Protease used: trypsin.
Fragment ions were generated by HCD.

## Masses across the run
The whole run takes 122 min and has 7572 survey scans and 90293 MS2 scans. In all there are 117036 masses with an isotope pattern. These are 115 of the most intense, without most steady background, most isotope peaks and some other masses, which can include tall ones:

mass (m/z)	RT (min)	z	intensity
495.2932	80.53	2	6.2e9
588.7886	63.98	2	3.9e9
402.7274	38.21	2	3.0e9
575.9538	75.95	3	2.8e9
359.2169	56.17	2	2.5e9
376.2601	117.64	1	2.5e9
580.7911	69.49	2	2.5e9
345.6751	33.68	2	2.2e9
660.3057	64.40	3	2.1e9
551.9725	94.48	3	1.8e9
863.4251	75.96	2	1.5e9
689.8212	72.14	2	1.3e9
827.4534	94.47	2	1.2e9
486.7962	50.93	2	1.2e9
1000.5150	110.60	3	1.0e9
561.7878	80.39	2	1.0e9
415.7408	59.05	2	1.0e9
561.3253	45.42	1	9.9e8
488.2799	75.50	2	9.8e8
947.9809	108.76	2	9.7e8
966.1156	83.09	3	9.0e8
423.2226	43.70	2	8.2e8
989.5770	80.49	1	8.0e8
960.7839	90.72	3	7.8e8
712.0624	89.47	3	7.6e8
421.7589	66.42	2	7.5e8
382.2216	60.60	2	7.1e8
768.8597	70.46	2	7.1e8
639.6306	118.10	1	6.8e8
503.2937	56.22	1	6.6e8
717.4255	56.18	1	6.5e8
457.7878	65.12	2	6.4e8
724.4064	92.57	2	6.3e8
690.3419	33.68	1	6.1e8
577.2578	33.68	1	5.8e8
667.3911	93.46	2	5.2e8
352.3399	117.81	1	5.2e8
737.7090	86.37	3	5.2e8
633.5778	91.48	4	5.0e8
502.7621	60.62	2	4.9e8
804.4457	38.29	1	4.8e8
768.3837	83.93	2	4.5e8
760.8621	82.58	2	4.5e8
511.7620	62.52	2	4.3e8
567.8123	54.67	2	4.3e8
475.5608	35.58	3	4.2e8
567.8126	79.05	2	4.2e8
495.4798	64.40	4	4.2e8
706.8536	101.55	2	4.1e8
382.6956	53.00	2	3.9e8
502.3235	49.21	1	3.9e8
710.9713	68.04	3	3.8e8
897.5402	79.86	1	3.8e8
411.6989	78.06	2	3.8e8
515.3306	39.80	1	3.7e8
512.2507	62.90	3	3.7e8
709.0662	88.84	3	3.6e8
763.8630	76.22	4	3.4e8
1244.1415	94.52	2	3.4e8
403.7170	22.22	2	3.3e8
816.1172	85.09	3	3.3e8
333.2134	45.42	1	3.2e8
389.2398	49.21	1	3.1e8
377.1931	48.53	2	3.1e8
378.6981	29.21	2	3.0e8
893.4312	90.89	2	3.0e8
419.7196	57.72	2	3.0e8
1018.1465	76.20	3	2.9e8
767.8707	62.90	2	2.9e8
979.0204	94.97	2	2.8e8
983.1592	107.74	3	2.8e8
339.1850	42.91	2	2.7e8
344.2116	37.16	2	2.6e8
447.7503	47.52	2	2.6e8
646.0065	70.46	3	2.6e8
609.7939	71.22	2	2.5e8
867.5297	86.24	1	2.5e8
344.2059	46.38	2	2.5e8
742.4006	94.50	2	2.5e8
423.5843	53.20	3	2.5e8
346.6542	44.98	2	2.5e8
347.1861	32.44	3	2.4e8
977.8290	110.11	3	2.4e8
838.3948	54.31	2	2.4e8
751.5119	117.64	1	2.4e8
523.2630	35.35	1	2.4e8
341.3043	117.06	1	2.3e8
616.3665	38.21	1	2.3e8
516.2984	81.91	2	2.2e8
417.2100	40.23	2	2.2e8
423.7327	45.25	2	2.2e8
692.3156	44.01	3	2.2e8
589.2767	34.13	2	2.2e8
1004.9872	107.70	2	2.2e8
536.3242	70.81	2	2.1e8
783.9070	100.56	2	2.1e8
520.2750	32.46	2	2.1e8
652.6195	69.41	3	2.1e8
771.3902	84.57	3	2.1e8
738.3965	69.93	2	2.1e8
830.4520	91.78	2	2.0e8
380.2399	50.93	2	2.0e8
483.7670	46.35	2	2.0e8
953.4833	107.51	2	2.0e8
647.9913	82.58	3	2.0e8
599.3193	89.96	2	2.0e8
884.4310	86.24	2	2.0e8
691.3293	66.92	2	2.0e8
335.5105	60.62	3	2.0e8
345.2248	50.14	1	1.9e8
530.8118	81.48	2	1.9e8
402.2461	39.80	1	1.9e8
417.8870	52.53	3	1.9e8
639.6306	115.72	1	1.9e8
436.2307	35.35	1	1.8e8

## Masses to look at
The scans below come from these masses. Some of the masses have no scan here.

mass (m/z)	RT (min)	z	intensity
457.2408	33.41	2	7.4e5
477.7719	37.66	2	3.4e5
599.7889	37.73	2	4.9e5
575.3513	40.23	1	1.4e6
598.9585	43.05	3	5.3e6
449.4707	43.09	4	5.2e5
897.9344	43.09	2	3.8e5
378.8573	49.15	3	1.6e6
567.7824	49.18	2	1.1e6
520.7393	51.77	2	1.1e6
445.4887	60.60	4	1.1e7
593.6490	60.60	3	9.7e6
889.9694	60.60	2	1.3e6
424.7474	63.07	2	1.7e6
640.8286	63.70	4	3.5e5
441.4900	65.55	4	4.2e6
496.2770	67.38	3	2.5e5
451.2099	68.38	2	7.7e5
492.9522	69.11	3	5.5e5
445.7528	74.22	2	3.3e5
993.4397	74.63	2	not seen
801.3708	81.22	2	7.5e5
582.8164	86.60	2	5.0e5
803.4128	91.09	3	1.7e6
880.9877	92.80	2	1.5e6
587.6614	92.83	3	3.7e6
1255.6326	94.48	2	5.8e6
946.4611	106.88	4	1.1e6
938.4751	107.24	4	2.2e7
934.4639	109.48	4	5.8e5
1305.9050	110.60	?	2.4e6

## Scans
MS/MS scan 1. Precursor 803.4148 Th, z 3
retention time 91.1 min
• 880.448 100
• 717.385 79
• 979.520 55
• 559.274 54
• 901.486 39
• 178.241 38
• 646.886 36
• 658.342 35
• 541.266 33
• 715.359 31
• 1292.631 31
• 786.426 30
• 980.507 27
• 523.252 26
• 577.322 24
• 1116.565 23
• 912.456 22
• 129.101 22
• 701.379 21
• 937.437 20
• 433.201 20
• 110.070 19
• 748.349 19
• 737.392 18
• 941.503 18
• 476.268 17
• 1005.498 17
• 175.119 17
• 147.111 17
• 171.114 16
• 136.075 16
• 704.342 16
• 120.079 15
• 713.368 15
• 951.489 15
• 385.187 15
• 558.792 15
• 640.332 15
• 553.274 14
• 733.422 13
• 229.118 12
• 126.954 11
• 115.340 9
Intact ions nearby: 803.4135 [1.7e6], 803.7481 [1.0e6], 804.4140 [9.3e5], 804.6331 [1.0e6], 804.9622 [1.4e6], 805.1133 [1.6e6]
Fragment assignments: y(1) 175.12; y(7) 717.39; y(8) 880.45; y(9) 979.52; y(10) 1116.57; y(10)++ 558.79; y(13)++ 737.39; b(2) 171.11; b(12) 1292.63; b(13)++ 715.36; immonium H 110.07; immonium F 120.08; immonium Y 136.08
Hits:
- GLETGKDSFPIFHVYPSSSLAR (high, 90%)

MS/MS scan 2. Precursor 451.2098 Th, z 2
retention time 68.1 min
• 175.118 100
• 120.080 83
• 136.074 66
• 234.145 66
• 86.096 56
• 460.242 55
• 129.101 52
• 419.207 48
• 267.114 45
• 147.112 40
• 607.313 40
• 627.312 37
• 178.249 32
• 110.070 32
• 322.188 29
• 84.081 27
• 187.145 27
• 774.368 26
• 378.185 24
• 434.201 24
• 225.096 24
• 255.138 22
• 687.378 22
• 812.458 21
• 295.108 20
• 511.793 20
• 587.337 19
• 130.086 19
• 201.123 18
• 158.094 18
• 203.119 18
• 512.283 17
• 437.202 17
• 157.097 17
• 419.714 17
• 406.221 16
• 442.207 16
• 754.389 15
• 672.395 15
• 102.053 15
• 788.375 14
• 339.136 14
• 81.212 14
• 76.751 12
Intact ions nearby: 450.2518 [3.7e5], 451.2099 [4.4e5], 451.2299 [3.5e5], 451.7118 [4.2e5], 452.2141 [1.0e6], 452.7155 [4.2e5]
Fragment assignments: y(1) 147.11; y(2) 234.15; y(4) 460.24; y(5) 607.31; y(6) 754.39; b(2) 295.11; y(1)-NH3 130.09; b(3)-CH4SO 378.19; a(2) 267.11; precursor-H2O++ 442.21; immonium K-NH3 84.08; immonium F 120.08
Hits:
- M[+15.9949]FFPESK (very high, 99%)

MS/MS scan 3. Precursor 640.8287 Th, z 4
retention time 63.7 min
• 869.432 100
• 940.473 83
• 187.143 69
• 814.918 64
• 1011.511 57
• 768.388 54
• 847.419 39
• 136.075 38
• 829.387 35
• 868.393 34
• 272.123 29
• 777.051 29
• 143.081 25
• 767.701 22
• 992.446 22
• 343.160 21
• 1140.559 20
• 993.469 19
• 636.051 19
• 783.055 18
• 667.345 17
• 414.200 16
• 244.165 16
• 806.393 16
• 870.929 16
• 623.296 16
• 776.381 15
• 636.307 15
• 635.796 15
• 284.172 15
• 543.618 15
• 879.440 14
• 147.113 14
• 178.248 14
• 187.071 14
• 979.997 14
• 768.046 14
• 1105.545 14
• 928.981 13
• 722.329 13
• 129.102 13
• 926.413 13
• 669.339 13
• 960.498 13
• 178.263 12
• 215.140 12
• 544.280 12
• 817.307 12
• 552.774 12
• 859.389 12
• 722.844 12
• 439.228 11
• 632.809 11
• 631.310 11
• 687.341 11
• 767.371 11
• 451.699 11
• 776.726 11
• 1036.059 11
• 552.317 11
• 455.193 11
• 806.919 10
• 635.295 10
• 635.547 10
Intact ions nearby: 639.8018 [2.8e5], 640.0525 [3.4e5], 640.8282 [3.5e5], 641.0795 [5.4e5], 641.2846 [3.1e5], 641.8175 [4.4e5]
Fragment assignments: y(1) 147.11; y(6) 776.38; y(7) 847.42; y(8) 960.50; y(14)++ 814.92; y(14)+++ 543.62; y(15)++ 879.44; y(16)++ 928.98; b(2) 215.14; y(1)-H2O 129.10; y(15)-NH3++ 870.93; b(6)-NH3 687.34; a(2) 187.14
Hits:
- TLQM[+15.9949]LTVEPSKNNQIANEEKEK (high, 90%)

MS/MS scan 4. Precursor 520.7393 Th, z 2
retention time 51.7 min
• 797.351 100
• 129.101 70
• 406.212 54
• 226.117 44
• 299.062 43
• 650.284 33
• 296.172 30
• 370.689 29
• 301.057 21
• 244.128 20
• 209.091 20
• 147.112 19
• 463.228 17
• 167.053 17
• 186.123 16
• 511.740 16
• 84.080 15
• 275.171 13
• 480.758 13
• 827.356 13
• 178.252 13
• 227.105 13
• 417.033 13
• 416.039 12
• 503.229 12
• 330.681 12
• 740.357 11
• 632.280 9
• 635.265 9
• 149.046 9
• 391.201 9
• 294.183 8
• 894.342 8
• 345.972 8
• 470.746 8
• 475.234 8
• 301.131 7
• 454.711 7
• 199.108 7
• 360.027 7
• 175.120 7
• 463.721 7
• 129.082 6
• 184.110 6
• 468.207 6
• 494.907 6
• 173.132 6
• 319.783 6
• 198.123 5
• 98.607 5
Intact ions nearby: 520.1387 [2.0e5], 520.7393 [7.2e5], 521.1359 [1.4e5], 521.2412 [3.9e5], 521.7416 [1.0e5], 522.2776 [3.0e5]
Fragment assignments: no assignments
Hits: none found

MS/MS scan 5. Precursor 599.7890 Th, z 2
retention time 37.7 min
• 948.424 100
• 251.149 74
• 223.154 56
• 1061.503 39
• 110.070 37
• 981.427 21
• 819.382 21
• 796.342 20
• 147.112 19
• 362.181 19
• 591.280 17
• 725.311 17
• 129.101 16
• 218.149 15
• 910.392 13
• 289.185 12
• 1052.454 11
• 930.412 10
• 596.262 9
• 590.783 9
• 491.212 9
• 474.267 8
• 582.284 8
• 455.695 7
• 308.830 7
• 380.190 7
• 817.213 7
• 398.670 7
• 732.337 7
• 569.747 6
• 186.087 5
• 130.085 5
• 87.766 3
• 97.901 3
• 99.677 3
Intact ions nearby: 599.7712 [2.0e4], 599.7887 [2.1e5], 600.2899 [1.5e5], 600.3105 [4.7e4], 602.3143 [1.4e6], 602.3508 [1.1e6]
Fragment assignments: y(1) 147.11; y(2) 218.15; y(3) 289.19; y(5) 474.27; y(7) 732.34; y(8) 819.38; y(9) 948.42; y(10) 1061.50; b(2) 251.15; b(3) 380.19; b(5) 596.26; b(6) 725.31; b(7) 796.34; b(7)++ 398.67; b(8) 910.39; b(8)++ 455.70; b(9) 981.43; b(9)++ 491.21; b(10) 1052.45; y(1)-H2O 129.10; y(1)-NH3 130.09; y(9)-H2O 930.41; b(3)-H2O 362.18; a(2) 223.15; precursor-H2O++ 590.78; precursor-NH3++ 591.28; int. AN 186.09; immonium H 110.07
Hits:
- HLESEEANAAK (very high, 99%)

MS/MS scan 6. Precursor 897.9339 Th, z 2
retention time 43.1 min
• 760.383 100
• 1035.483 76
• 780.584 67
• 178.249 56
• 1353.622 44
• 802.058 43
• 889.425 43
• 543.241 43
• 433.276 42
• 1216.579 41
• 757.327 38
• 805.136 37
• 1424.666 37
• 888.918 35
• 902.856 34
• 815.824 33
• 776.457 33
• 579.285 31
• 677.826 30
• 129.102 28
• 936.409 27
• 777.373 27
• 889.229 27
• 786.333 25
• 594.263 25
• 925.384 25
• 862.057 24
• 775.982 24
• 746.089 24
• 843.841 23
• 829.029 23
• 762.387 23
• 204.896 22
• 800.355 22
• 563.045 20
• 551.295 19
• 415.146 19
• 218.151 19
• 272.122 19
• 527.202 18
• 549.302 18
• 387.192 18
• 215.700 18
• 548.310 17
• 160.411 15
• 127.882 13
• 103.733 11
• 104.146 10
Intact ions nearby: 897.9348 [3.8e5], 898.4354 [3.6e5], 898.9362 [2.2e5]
Fragment assignments: y(2) 218.15; y(4) 433.28; y(5) 548.31; y(7) 760.38; y(11) 1216.58; y(12) 1353.62; y(13) 1424.67; y(14)++ 762.39; b(3) 272.12; b(6) 579.29; b(9) 936.41; b(10) 1035.48; y(1)-H2O 129.10; a(6) 551.30; precursor-H2O++ 888.92; precursor-NH3++ 889.43; int. PDDS 415.15; int. PDDSK 543.24
Hits:
- SPSVAHNENVPDDSKAK (very high, 99%)

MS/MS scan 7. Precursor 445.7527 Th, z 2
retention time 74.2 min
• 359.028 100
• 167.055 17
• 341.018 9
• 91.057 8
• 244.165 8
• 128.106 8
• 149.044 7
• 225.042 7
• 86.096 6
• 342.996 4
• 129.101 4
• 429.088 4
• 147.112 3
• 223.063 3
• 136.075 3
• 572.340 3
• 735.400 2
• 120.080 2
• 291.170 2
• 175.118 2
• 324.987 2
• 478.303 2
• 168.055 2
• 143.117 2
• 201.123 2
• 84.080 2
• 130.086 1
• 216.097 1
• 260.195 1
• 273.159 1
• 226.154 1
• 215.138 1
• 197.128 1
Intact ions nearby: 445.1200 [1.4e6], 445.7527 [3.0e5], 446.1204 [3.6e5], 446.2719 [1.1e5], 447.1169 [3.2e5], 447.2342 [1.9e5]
Fragment assignments: y(1) 147.11; y(2) 244.17; y(5) 572.34; y(6) 735.40; y(1)-H2O 129.10; y(1)-NH3 130.09; y(2)-H2O 226.15; a(1) 128.11; a(2) 291.17; immonium K-NH3 84.08; immonium L/I 86.10; immonium Y 136.08
Hits:
- [+42.0106]-LYNTLPK (moderate, 75%)

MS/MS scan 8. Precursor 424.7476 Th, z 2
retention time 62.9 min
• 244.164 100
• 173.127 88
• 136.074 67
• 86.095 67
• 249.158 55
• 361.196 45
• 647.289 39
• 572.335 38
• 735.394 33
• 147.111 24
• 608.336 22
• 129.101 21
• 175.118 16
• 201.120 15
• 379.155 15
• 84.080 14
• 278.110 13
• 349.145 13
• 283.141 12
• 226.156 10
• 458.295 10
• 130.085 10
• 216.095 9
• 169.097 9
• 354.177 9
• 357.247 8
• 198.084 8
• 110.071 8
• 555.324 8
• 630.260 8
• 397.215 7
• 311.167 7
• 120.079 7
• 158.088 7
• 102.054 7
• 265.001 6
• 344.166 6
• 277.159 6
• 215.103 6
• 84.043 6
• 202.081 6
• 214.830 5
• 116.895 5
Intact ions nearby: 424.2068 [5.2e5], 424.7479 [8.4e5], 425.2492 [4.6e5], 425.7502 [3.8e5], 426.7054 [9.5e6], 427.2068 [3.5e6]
Fragment assignments: y(1) 147.11; y(2) 244.16; y(3) 357.25; y(4) 458.30; y(5) 572.34; y(6) 735.39; y(1)-H2O 129.10; y(1)-NH3 130.09; y(2)-H2O 226.16; a(2) 249.16; int. NT-H2O 198.08; int. NT 216.10; int. YN 278.11; immonium K-NH3 84.08; immonium L/I 86.10; immonium Y 136.07
Hits:
- LYNTLPK (very high, 99%)

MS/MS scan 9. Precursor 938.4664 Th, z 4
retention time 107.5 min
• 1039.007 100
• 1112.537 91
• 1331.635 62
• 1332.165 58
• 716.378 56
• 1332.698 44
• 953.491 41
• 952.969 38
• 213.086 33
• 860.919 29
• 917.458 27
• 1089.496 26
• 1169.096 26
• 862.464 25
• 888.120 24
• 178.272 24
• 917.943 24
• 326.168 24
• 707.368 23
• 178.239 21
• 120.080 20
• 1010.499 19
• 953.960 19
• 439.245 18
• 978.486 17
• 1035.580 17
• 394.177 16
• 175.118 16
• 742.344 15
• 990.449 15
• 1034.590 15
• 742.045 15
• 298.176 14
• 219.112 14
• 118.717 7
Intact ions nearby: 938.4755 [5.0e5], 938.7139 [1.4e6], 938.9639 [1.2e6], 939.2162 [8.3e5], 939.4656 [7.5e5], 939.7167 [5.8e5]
Fragment assignments: y(1) 175.12; y(5) 707.37; y(7) 978.49; y(11)++ 716.38; y(14)++ 860.92; y(15)++ 917.46; y(16)++ 952.97; y(17)++ 1010.50; y(18)++ 1039.01; y(19)++ 1112.54; y(19)+++ 742.05; y(20)++ 1169.10; y(23)+++ 888.12; b(2) 219.11; b(9) 990.45; b(10) 1089.50; int. PD 213.09; int. PDI 326.17; int. M[+15.9949]VF 394.18; immonium F 120.08
Hits:
- FASAGYM[+15.9949]VFVPDILFGDAISSDKPIDRDAWFQR (high, 90%)

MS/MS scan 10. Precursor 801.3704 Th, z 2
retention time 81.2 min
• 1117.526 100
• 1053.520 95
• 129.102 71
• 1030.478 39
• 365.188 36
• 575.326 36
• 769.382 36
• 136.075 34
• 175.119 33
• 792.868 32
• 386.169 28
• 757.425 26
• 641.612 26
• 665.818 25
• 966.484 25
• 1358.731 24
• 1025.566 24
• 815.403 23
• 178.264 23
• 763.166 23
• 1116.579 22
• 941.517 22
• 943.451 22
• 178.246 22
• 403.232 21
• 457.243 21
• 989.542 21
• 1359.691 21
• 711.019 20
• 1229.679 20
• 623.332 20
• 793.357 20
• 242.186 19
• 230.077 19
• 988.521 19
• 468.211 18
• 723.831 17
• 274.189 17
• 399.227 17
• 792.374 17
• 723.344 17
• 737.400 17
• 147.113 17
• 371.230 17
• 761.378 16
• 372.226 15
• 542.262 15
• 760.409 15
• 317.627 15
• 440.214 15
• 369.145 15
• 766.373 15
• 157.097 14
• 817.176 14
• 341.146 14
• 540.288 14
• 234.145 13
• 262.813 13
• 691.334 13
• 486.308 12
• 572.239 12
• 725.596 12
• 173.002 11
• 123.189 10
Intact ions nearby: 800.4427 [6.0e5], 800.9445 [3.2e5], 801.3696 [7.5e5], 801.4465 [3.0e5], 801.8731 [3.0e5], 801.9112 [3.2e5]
Fragment assignments: y(1) 175.12; y(2) 274.19; y(3) 403.23; y(4) 540.29; y(6) 815.40; y(7) 943.45; y(8) 1030.48; y(9) 1117.53; y(11)++ 665.82; b(2) 157.10; b(4) 386.17; y(5)-CH4SO 623.33; y(8)-CH4SO 966.48; y(9)-CH4SO 1053.52; b(4)-NH3 369.15; b(5)-NH3 468.21; a(2) 129.10; precursor-H2O++ 792.37; precursor-NH3++ 792.87
Hits:
- GVDNVSSQQM[+15.9949]HEVR (very high, 99%)

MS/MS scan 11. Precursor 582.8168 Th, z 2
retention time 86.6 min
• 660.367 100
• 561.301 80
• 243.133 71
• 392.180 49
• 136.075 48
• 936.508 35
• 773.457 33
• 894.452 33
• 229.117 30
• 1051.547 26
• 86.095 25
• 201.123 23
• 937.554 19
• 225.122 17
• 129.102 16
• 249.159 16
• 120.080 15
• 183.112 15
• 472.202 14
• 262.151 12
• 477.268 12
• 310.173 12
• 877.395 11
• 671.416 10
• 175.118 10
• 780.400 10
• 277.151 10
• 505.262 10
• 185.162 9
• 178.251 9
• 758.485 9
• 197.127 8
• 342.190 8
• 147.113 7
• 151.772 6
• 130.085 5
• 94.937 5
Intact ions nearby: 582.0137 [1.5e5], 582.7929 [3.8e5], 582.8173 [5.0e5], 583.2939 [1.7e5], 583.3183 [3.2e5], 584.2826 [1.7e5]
Fragment assignments: y(1) 175.12; y(2) 262.15; y(5) 561.30; y(6) 660.37; y(7) 773.46; y(8) 936.51; y(9) 1051.55; b(2) 229.12; b(3) 392.18; b(4) 505.26; a(2) 201.12; a(4) 477.27; int. LE-H2O 225.12; int. LE 243.13; immonium L/I 86.10; immonium Y 136.08
Hits:
- IDYIVGLESR (very high, 99%)

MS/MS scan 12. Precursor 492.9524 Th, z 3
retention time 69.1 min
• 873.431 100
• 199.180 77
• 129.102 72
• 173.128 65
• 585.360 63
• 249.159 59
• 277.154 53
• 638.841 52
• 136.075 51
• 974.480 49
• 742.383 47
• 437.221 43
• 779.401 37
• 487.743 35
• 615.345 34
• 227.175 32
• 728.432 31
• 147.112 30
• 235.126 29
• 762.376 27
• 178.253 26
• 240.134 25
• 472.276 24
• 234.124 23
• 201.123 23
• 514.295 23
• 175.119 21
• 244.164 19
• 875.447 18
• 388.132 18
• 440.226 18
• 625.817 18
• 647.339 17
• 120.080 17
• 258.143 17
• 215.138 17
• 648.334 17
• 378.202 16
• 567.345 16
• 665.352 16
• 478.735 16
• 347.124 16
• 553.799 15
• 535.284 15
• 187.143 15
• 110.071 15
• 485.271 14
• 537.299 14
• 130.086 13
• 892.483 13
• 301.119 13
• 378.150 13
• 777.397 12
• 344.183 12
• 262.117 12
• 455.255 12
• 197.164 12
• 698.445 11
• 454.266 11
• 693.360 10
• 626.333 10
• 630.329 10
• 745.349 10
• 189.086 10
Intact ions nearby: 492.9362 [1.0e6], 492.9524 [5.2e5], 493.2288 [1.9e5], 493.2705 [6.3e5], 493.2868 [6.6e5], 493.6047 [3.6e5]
Fragment assignments: y(1) 147.11; y(4) 537.30; y(5) 665.35; y(6) 779.40; y(7) 892.48; b(4) 472.28; b(5) 585.36; b(6) 698.45; y(1)-H2O 129.10; y(1)-NH3 130.09; y(5)-H2O 647.34; y(5)-NH3 648.33; y(6)-NH3 762.38; y(7)-NH3 875.45; b(4)-H2O 454.27; b(4)-NH3 455.26; b(5)-H2O 567.35; int. LET 344.18; immonium F 120.08
Hits:
- KLETLINQDFKK (very high, 98%)

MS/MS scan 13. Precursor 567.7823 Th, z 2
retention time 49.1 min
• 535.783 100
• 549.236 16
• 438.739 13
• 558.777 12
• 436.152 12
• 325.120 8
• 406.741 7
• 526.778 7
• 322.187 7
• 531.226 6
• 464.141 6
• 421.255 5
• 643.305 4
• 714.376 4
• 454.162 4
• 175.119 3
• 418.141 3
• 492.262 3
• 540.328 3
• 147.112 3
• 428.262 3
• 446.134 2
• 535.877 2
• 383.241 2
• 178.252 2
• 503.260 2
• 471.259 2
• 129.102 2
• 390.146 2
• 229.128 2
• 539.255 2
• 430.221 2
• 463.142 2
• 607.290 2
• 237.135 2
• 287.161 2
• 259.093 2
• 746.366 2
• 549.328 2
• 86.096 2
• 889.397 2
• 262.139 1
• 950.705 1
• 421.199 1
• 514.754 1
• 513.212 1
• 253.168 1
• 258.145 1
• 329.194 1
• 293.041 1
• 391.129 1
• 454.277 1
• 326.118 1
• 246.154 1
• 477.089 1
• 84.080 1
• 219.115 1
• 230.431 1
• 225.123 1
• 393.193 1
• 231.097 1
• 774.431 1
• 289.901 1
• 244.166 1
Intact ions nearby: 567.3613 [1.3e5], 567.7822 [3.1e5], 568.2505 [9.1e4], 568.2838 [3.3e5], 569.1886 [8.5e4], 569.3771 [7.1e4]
Fragment assignments: y(1) 175.12; y(2) 246.15; y(3) 393.19; y(4) 492.26; y(5) 607.29; y(7)++ 438.74; y(8)++ 503.26; b(2) 259.09; b(5) 643.31; b(7) 889.40; y(2)-NH3 229.13; y(3)-CH4SO 329.19; y(4)-CH4SO 428.26; y(6)-NH3 746.37; y(7)-CH4SO++ 406.74; y(7)-NH3++ 430.22; y(8)-CH4SO++ 471.26; a(2) 231.10; precursor-CH4SO++ 535.78; precursor-H2O++ 558.78; immonium L/I 86.10
Hits:
- EELRDVM[+15.9949]AR (very high, 99%)

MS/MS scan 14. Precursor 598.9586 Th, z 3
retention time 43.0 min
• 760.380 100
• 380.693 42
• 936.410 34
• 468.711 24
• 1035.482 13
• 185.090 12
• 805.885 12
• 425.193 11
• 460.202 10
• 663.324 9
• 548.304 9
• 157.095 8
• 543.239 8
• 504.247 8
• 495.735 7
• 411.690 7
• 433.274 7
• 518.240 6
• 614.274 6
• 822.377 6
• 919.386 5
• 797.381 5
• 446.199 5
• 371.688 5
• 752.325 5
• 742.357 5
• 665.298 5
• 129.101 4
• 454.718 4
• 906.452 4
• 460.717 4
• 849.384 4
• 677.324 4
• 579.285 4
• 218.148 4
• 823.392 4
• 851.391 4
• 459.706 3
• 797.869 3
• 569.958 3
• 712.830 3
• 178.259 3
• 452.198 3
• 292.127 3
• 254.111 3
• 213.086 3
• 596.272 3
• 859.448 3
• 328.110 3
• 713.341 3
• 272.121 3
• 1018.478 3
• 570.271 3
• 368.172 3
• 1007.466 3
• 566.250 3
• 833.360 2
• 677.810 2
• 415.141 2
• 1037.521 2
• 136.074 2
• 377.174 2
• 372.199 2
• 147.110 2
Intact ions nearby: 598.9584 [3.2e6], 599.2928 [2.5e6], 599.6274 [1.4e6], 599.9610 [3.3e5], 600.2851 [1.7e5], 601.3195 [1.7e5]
Same neutral mass as scan 6, in a different charge state and at about the same time. Recurring here: scan 6's b(3), b(6), b(9), b(10), y(2), y(4), y(5) and y(7).
Fragment assignments: y(1) 147.11; y(2) 218.15; y(4) 433.27; y(5) 548.30; y(6) 663.32; y(7) 760.38; y(7)++ 380.69; y(8) 859.45; y(12)++ 677.32; y(13)++ 712.83; y(15)++ 805.89; b(2) 185.09; b(3) 272.12; b(6) 579.29; b(8) 822.38; b(8)++ 411.69; b(9) 936.41; b(9)++ 468.71; b(10) 1035.48; b(10)++ 518.24; y(1)-H2O 129.10; y(7)-H2O 742.36; y(7)-H2O++ 371.69; y(15)-NH3++ 797.38; b(3)-H2O 254.11; b(9)-NH3 919.39; b(9)-H2O++ 459.71; b(9)-NH3++ 460.20; b(10)-NH3 1018.48; a(2) 157.10; int. PD 213.09; int. PDD 328.11; int. PDDS 415.14; int. PDDSK 543.24; int. PDDSKA 614.27
Hits:
- SPSVAHNENVPDDSKAK (very high, 99%)

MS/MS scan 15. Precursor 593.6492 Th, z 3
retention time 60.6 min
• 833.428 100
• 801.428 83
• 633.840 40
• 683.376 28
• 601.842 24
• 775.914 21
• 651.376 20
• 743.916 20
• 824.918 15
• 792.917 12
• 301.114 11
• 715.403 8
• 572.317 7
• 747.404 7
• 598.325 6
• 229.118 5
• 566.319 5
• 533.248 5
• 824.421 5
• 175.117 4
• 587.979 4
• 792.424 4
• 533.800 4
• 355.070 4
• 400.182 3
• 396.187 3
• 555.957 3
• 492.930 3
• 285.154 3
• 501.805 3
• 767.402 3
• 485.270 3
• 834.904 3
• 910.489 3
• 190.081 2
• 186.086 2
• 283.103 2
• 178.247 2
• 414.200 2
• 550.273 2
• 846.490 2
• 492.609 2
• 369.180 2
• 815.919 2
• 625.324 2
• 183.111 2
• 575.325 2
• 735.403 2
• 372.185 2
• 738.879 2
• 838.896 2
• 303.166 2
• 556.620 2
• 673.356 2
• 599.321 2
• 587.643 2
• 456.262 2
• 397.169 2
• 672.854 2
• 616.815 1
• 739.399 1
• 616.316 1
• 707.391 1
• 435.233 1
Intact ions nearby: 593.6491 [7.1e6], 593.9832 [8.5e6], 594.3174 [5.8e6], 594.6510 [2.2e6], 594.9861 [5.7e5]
Fragment assignments: y(1) 175.12; y(3) 435.23; y(7) 910.49; y(8)++ 533.80; y(9)++ 598.33; y(10)++ 633.84; y(11)++ 683.38; y(12)++ 747.40; y(13)++ 775.91; y(14)++ 833.43; y(14)+++ 555.96; b(2) 229.12; b(4) 414.20; b(11)++ 616.32; b(12)++ 672.85; y(7)-CH4SO 846.49; y(8)-CH4SO++ 501.81; y(9)-CH4SO++ 566.32; y(10)-CH4SO++ 601.84; y(10)-NH3++ 625.32; y(11)-CH4SO++ 651.38; y(12)-CH4SO++ 715.40; y(13)-CH4SO++ 743.92; y(13)-NH3++ 767.40; y(14)-CH4SO++ 801.43; y(14)-H2O++ 824.42; y(14)-NH3++ 824.92; b(4)-H2O 396.19; b(4)-NH3 397.17; precursor-CH4SO+++ 572.32; precursor-H2O+++ 587.64; precursor-NH3+++ 587.98; int. GQ 186.09; int. GQV 285.15; int. N[+0.9840]GQ 301.11; int. N[+0.9840]GQV 400.18; b(11)++ 13C 616.82; b(12)++ 13C 673.36
Hits:
- IN[+0.9840]GQVAERPQHLIM[+15.9949]R (very high, 99%)

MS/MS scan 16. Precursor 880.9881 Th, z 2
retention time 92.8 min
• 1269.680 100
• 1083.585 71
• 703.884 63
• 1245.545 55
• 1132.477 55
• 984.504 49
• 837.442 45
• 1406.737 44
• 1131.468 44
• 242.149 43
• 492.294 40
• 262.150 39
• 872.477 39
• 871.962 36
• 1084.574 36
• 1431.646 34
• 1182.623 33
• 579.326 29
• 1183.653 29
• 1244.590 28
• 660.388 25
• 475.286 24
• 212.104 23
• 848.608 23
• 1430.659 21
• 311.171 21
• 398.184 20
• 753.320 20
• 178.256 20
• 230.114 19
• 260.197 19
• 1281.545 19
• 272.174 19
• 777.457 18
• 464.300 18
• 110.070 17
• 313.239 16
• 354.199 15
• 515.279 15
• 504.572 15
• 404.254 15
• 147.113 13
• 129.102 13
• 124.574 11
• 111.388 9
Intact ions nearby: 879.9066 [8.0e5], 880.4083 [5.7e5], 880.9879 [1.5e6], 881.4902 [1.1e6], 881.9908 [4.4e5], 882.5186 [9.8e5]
Fragment assignments: y(1) 147.11; y(2) 260.20; y(4) 404.25; y(5) 475.29; y(9) 837.44; y(10) 984.50; y(11) 1083.59; y(13) 1269.68; y(14) 1406.74; y(14)++ 703.88; b(3) 242.15; b(5) 492.29; b(6) 579.33; b(8) 777.46; y(1)-H2O 129.10; b(7)-H2O 660.39; a(5) 464.30; precursor-NH3++ 872.48; immonium H 110.07
Hits:
- IGAIHSVVFAGFSAGSLK (very high, 99%)

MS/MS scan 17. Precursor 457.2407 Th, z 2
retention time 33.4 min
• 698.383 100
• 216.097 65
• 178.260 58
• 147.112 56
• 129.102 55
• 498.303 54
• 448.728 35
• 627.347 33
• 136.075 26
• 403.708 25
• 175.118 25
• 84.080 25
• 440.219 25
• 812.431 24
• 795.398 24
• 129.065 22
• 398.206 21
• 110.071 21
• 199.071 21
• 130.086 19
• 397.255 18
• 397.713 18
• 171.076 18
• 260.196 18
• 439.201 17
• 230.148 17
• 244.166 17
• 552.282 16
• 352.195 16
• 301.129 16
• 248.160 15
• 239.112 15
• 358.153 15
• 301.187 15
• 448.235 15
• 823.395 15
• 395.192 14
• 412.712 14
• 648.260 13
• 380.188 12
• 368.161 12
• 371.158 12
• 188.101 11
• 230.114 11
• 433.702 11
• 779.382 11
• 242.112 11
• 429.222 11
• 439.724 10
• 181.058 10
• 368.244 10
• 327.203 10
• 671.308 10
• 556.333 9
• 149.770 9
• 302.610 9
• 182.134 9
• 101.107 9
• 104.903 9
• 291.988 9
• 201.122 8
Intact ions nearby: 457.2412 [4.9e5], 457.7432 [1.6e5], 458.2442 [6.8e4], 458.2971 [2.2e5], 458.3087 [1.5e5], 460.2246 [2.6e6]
Fragment assignments: y(1) 147.11; y(2) 260.20; y(3) 397.26; y(4) 498.30; y(5) 627.35; y(6) 698.38; y(7) 812.43; b(2) 216.10; y(1)-H2O 129.10; y(1)-NH3 130.09; y(7)-NH3 795.40; y(7)-H2O++ 397.71; y(7)-NH3++ 398.21; b(2)-NH3 199.07; a(2) 188.10; precursor-H2O++ 448.24; precursor-NH3++ 448.73; int. TH 239.11; int. THL 352.20; immonium K-NH3 84.08; immonium K 101.11; immonium H 110.07
Hits:
- TNAETHLK (very high, 99%)

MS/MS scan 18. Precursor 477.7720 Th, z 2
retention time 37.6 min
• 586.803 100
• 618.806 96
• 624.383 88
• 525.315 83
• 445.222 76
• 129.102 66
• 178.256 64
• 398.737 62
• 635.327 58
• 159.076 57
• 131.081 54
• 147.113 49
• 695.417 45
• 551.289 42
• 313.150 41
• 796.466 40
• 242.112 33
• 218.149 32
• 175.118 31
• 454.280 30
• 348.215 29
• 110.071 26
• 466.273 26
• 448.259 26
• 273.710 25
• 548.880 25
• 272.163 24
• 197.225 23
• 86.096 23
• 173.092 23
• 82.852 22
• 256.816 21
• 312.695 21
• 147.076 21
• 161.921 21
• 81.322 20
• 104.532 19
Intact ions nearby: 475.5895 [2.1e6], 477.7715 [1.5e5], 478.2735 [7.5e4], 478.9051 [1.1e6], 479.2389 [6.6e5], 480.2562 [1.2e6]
Fragment assignments: y(2) 218.15; y(4) 454.28; y(5) 525.32; y(6) 624.38; y(6)++ 312.70; y(7) 695.42; y(7)++ 348.22; y(8) 796.47; y(8)++ 398.74; b(2) 159.08; b(3)-H2O 242.11; b(4)-H2O 313.15; a(2) 131.08; int. AT 173.09; int. TAV 272.16; immonium H 110.07
Hits:
- SATAVAHVKA (very high, 99%)

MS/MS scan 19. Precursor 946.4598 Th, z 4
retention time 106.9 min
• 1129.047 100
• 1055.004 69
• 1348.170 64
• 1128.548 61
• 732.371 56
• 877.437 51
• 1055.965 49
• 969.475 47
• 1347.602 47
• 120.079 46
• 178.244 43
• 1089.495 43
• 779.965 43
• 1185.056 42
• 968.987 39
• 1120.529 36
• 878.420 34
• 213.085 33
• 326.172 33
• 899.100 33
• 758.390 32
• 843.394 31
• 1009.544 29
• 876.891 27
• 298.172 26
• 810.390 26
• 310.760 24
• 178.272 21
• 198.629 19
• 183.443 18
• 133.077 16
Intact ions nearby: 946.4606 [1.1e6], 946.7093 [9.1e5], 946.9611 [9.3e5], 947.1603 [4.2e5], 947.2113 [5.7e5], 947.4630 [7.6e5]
Fragment assignments: y(11)++ 732.37; y(16)++ 968.99; y(18)++ 1055.00; y(19)++ 1128.55; y(20)++ 1185.06; b(10) 1089.50; int. PDI 326.17; immonium F 120.08; y(19)++ 13C 1129.05
Hits:
- FASAGYM[+15.9949]VFVPDILFGDAISSDKPIDRDAW[+31.9898]FQR (very low, 30%)

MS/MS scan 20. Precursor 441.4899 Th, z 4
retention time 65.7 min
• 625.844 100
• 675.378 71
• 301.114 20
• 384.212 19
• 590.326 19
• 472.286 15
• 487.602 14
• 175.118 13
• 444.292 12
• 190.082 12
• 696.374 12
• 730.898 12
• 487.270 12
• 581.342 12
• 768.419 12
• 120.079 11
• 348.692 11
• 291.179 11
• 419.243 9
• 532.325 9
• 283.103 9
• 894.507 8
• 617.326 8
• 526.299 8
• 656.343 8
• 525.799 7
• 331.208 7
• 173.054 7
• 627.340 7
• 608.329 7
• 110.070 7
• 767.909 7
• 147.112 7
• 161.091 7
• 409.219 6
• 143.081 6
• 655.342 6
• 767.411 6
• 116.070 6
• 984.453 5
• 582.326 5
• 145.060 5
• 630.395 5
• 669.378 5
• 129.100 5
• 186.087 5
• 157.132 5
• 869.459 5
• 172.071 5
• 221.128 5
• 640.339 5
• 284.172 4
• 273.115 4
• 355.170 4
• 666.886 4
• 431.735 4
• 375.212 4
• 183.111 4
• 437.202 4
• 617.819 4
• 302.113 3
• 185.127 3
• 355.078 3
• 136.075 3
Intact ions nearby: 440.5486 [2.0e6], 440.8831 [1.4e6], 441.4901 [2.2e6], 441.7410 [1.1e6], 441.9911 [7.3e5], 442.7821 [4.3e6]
Fragment assignments: no assignments
Hits: no peptide assigned

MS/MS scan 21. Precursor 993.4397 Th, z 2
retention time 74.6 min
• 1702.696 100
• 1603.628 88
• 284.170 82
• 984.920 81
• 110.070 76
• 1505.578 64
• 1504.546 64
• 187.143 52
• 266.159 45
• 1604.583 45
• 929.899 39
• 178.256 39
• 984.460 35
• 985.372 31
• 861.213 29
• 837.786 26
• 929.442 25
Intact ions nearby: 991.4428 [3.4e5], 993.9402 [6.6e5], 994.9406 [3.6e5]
Fragment assignments: no assignments
Hits: none found

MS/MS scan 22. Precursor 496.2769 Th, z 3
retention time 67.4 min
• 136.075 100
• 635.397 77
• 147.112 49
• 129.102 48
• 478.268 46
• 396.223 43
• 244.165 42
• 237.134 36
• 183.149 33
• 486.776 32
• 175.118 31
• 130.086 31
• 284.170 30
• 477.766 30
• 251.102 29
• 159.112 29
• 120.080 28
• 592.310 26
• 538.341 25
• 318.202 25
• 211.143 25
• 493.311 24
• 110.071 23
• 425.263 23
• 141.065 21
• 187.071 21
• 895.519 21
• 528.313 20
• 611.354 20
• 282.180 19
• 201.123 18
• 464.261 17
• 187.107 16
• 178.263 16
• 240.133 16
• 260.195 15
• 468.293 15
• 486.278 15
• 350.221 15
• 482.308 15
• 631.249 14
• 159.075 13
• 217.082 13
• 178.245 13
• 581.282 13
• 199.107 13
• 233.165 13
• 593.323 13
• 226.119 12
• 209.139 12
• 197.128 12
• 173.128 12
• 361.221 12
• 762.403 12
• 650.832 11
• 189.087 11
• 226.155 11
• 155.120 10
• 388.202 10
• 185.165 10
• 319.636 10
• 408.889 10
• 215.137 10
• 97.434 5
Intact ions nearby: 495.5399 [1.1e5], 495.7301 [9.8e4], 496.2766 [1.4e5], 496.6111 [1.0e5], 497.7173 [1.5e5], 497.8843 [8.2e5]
Fragment assignments: y(1) 175.12; y(3) 425.26; y(4) 538.34; y(5) 635.40; y(5)++ 318.20; y(7) 895.52; b(2) 187.11; b(5) 592.31; a(2) 159.11; immonium H 110.07; immonium Y 136.08
Hits:
- SVNKYPYPLIHR (very high, 99%)

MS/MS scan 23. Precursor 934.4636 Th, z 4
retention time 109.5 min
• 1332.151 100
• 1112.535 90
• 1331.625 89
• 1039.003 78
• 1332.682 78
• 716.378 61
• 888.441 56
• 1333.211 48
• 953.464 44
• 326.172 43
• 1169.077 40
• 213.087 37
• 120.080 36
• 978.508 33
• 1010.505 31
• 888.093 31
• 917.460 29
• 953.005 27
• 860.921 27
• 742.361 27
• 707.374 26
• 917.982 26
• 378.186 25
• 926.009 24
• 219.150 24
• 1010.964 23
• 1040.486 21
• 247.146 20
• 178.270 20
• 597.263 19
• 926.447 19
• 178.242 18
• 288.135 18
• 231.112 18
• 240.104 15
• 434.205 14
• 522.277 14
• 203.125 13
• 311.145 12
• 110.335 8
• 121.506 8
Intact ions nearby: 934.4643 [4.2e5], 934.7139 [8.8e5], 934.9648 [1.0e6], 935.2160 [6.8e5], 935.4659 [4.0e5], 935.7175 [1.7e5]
Against scan 9, the neutral mass is about 16.01 Da lighter. Recurring here: that scan's y(7), y(11)++, y(14)++, y(15)++, y(17)++, y(18)++, y(19)++ and y(20)++.
Fragment assignments: y(5) 707.37; y(7) 978.51; y(11)++ 716.38; y(14)++ 860.92; y(15)++ 917.46; y(17)++ 1010.51; y(18)++ 1039.00; y(19)++ 1112.54; y(20)++ 1169.08; b(5) 434.21; b(6) 597.26; b(3)-H2O 288.14; int. PDI 326.17; int. MVF 378.19; immonium F 120.08
Hits:
- FASAGYMVFVPDILFGDAISSDKPIDRDAWFQR (high, 90%)

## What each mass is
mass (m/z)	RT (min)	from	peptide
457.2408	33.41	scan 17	TNAETHLK
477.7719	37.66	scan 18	SATAVAHVKA
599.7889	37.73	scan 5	HLESEEANAAK
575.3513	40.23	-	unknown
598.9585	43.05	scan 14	SPSVAHNENVPDDSKAK
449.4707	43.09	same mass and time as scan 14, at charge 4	SPSVAHNENVPDDSKAK
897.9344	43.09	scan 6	SPSVAHNENVPDDSKAK
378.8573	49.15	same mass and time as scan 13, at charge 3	EELRDVM[+15.9949]AR
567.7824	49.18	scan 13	EELRDVM[+15.9949]AR
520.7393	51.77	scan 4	unknown
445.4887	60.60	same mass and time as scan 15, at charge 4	IN[+0.9840]GQVAERPQHLIM[+15.9949]R
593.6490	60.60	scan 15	IN[+0.9840]GQVAERPQHLIM[+15.9949]R
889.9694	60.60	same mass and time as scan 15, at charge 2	IN[+0.9840]GQVAERPQHLIM[+15.9949]R
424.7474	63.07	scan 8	LYNTLPK
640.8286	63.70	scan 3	TLQM[+15.9949]LTVEPSKNNQIANEEKEK
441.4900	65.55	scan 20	unknown
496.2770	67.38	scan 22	SVNKYPYPLIHR
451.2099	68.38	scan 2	M[+15.9949]FFPESK
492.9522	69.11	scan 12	KLETLINQDFKK
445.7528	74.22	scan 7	[+42.0106]-LYNTLPK (uncertain)
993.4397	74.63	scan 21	unknown
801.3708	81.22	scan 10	GVDNVSSQQM[+15.9949]HEVR
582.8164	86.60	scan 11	IDYIVGLESR
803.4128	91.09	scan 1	GLETGKDSFPIFHVYPSSSLAR
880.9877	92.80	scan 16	IGAIHSVVFAGFSAGSLK
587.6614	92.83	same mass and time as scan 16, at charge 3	IGAIHSVVFAGFSAGSLK
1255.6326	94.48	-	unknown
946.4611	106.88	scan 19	FASAGYM[+15.9949]VFVPDILFGDAISSDKPIDRDAW[+31.9898]FQR (only a guess)
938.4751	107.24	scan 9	FASAGYM[+15.9949]VFVPDILFGDAISSDKPIDRDAWFQR
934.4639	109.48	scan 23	FASAGYMVFVPDILFGDAISSDKPIDRDAWFQR
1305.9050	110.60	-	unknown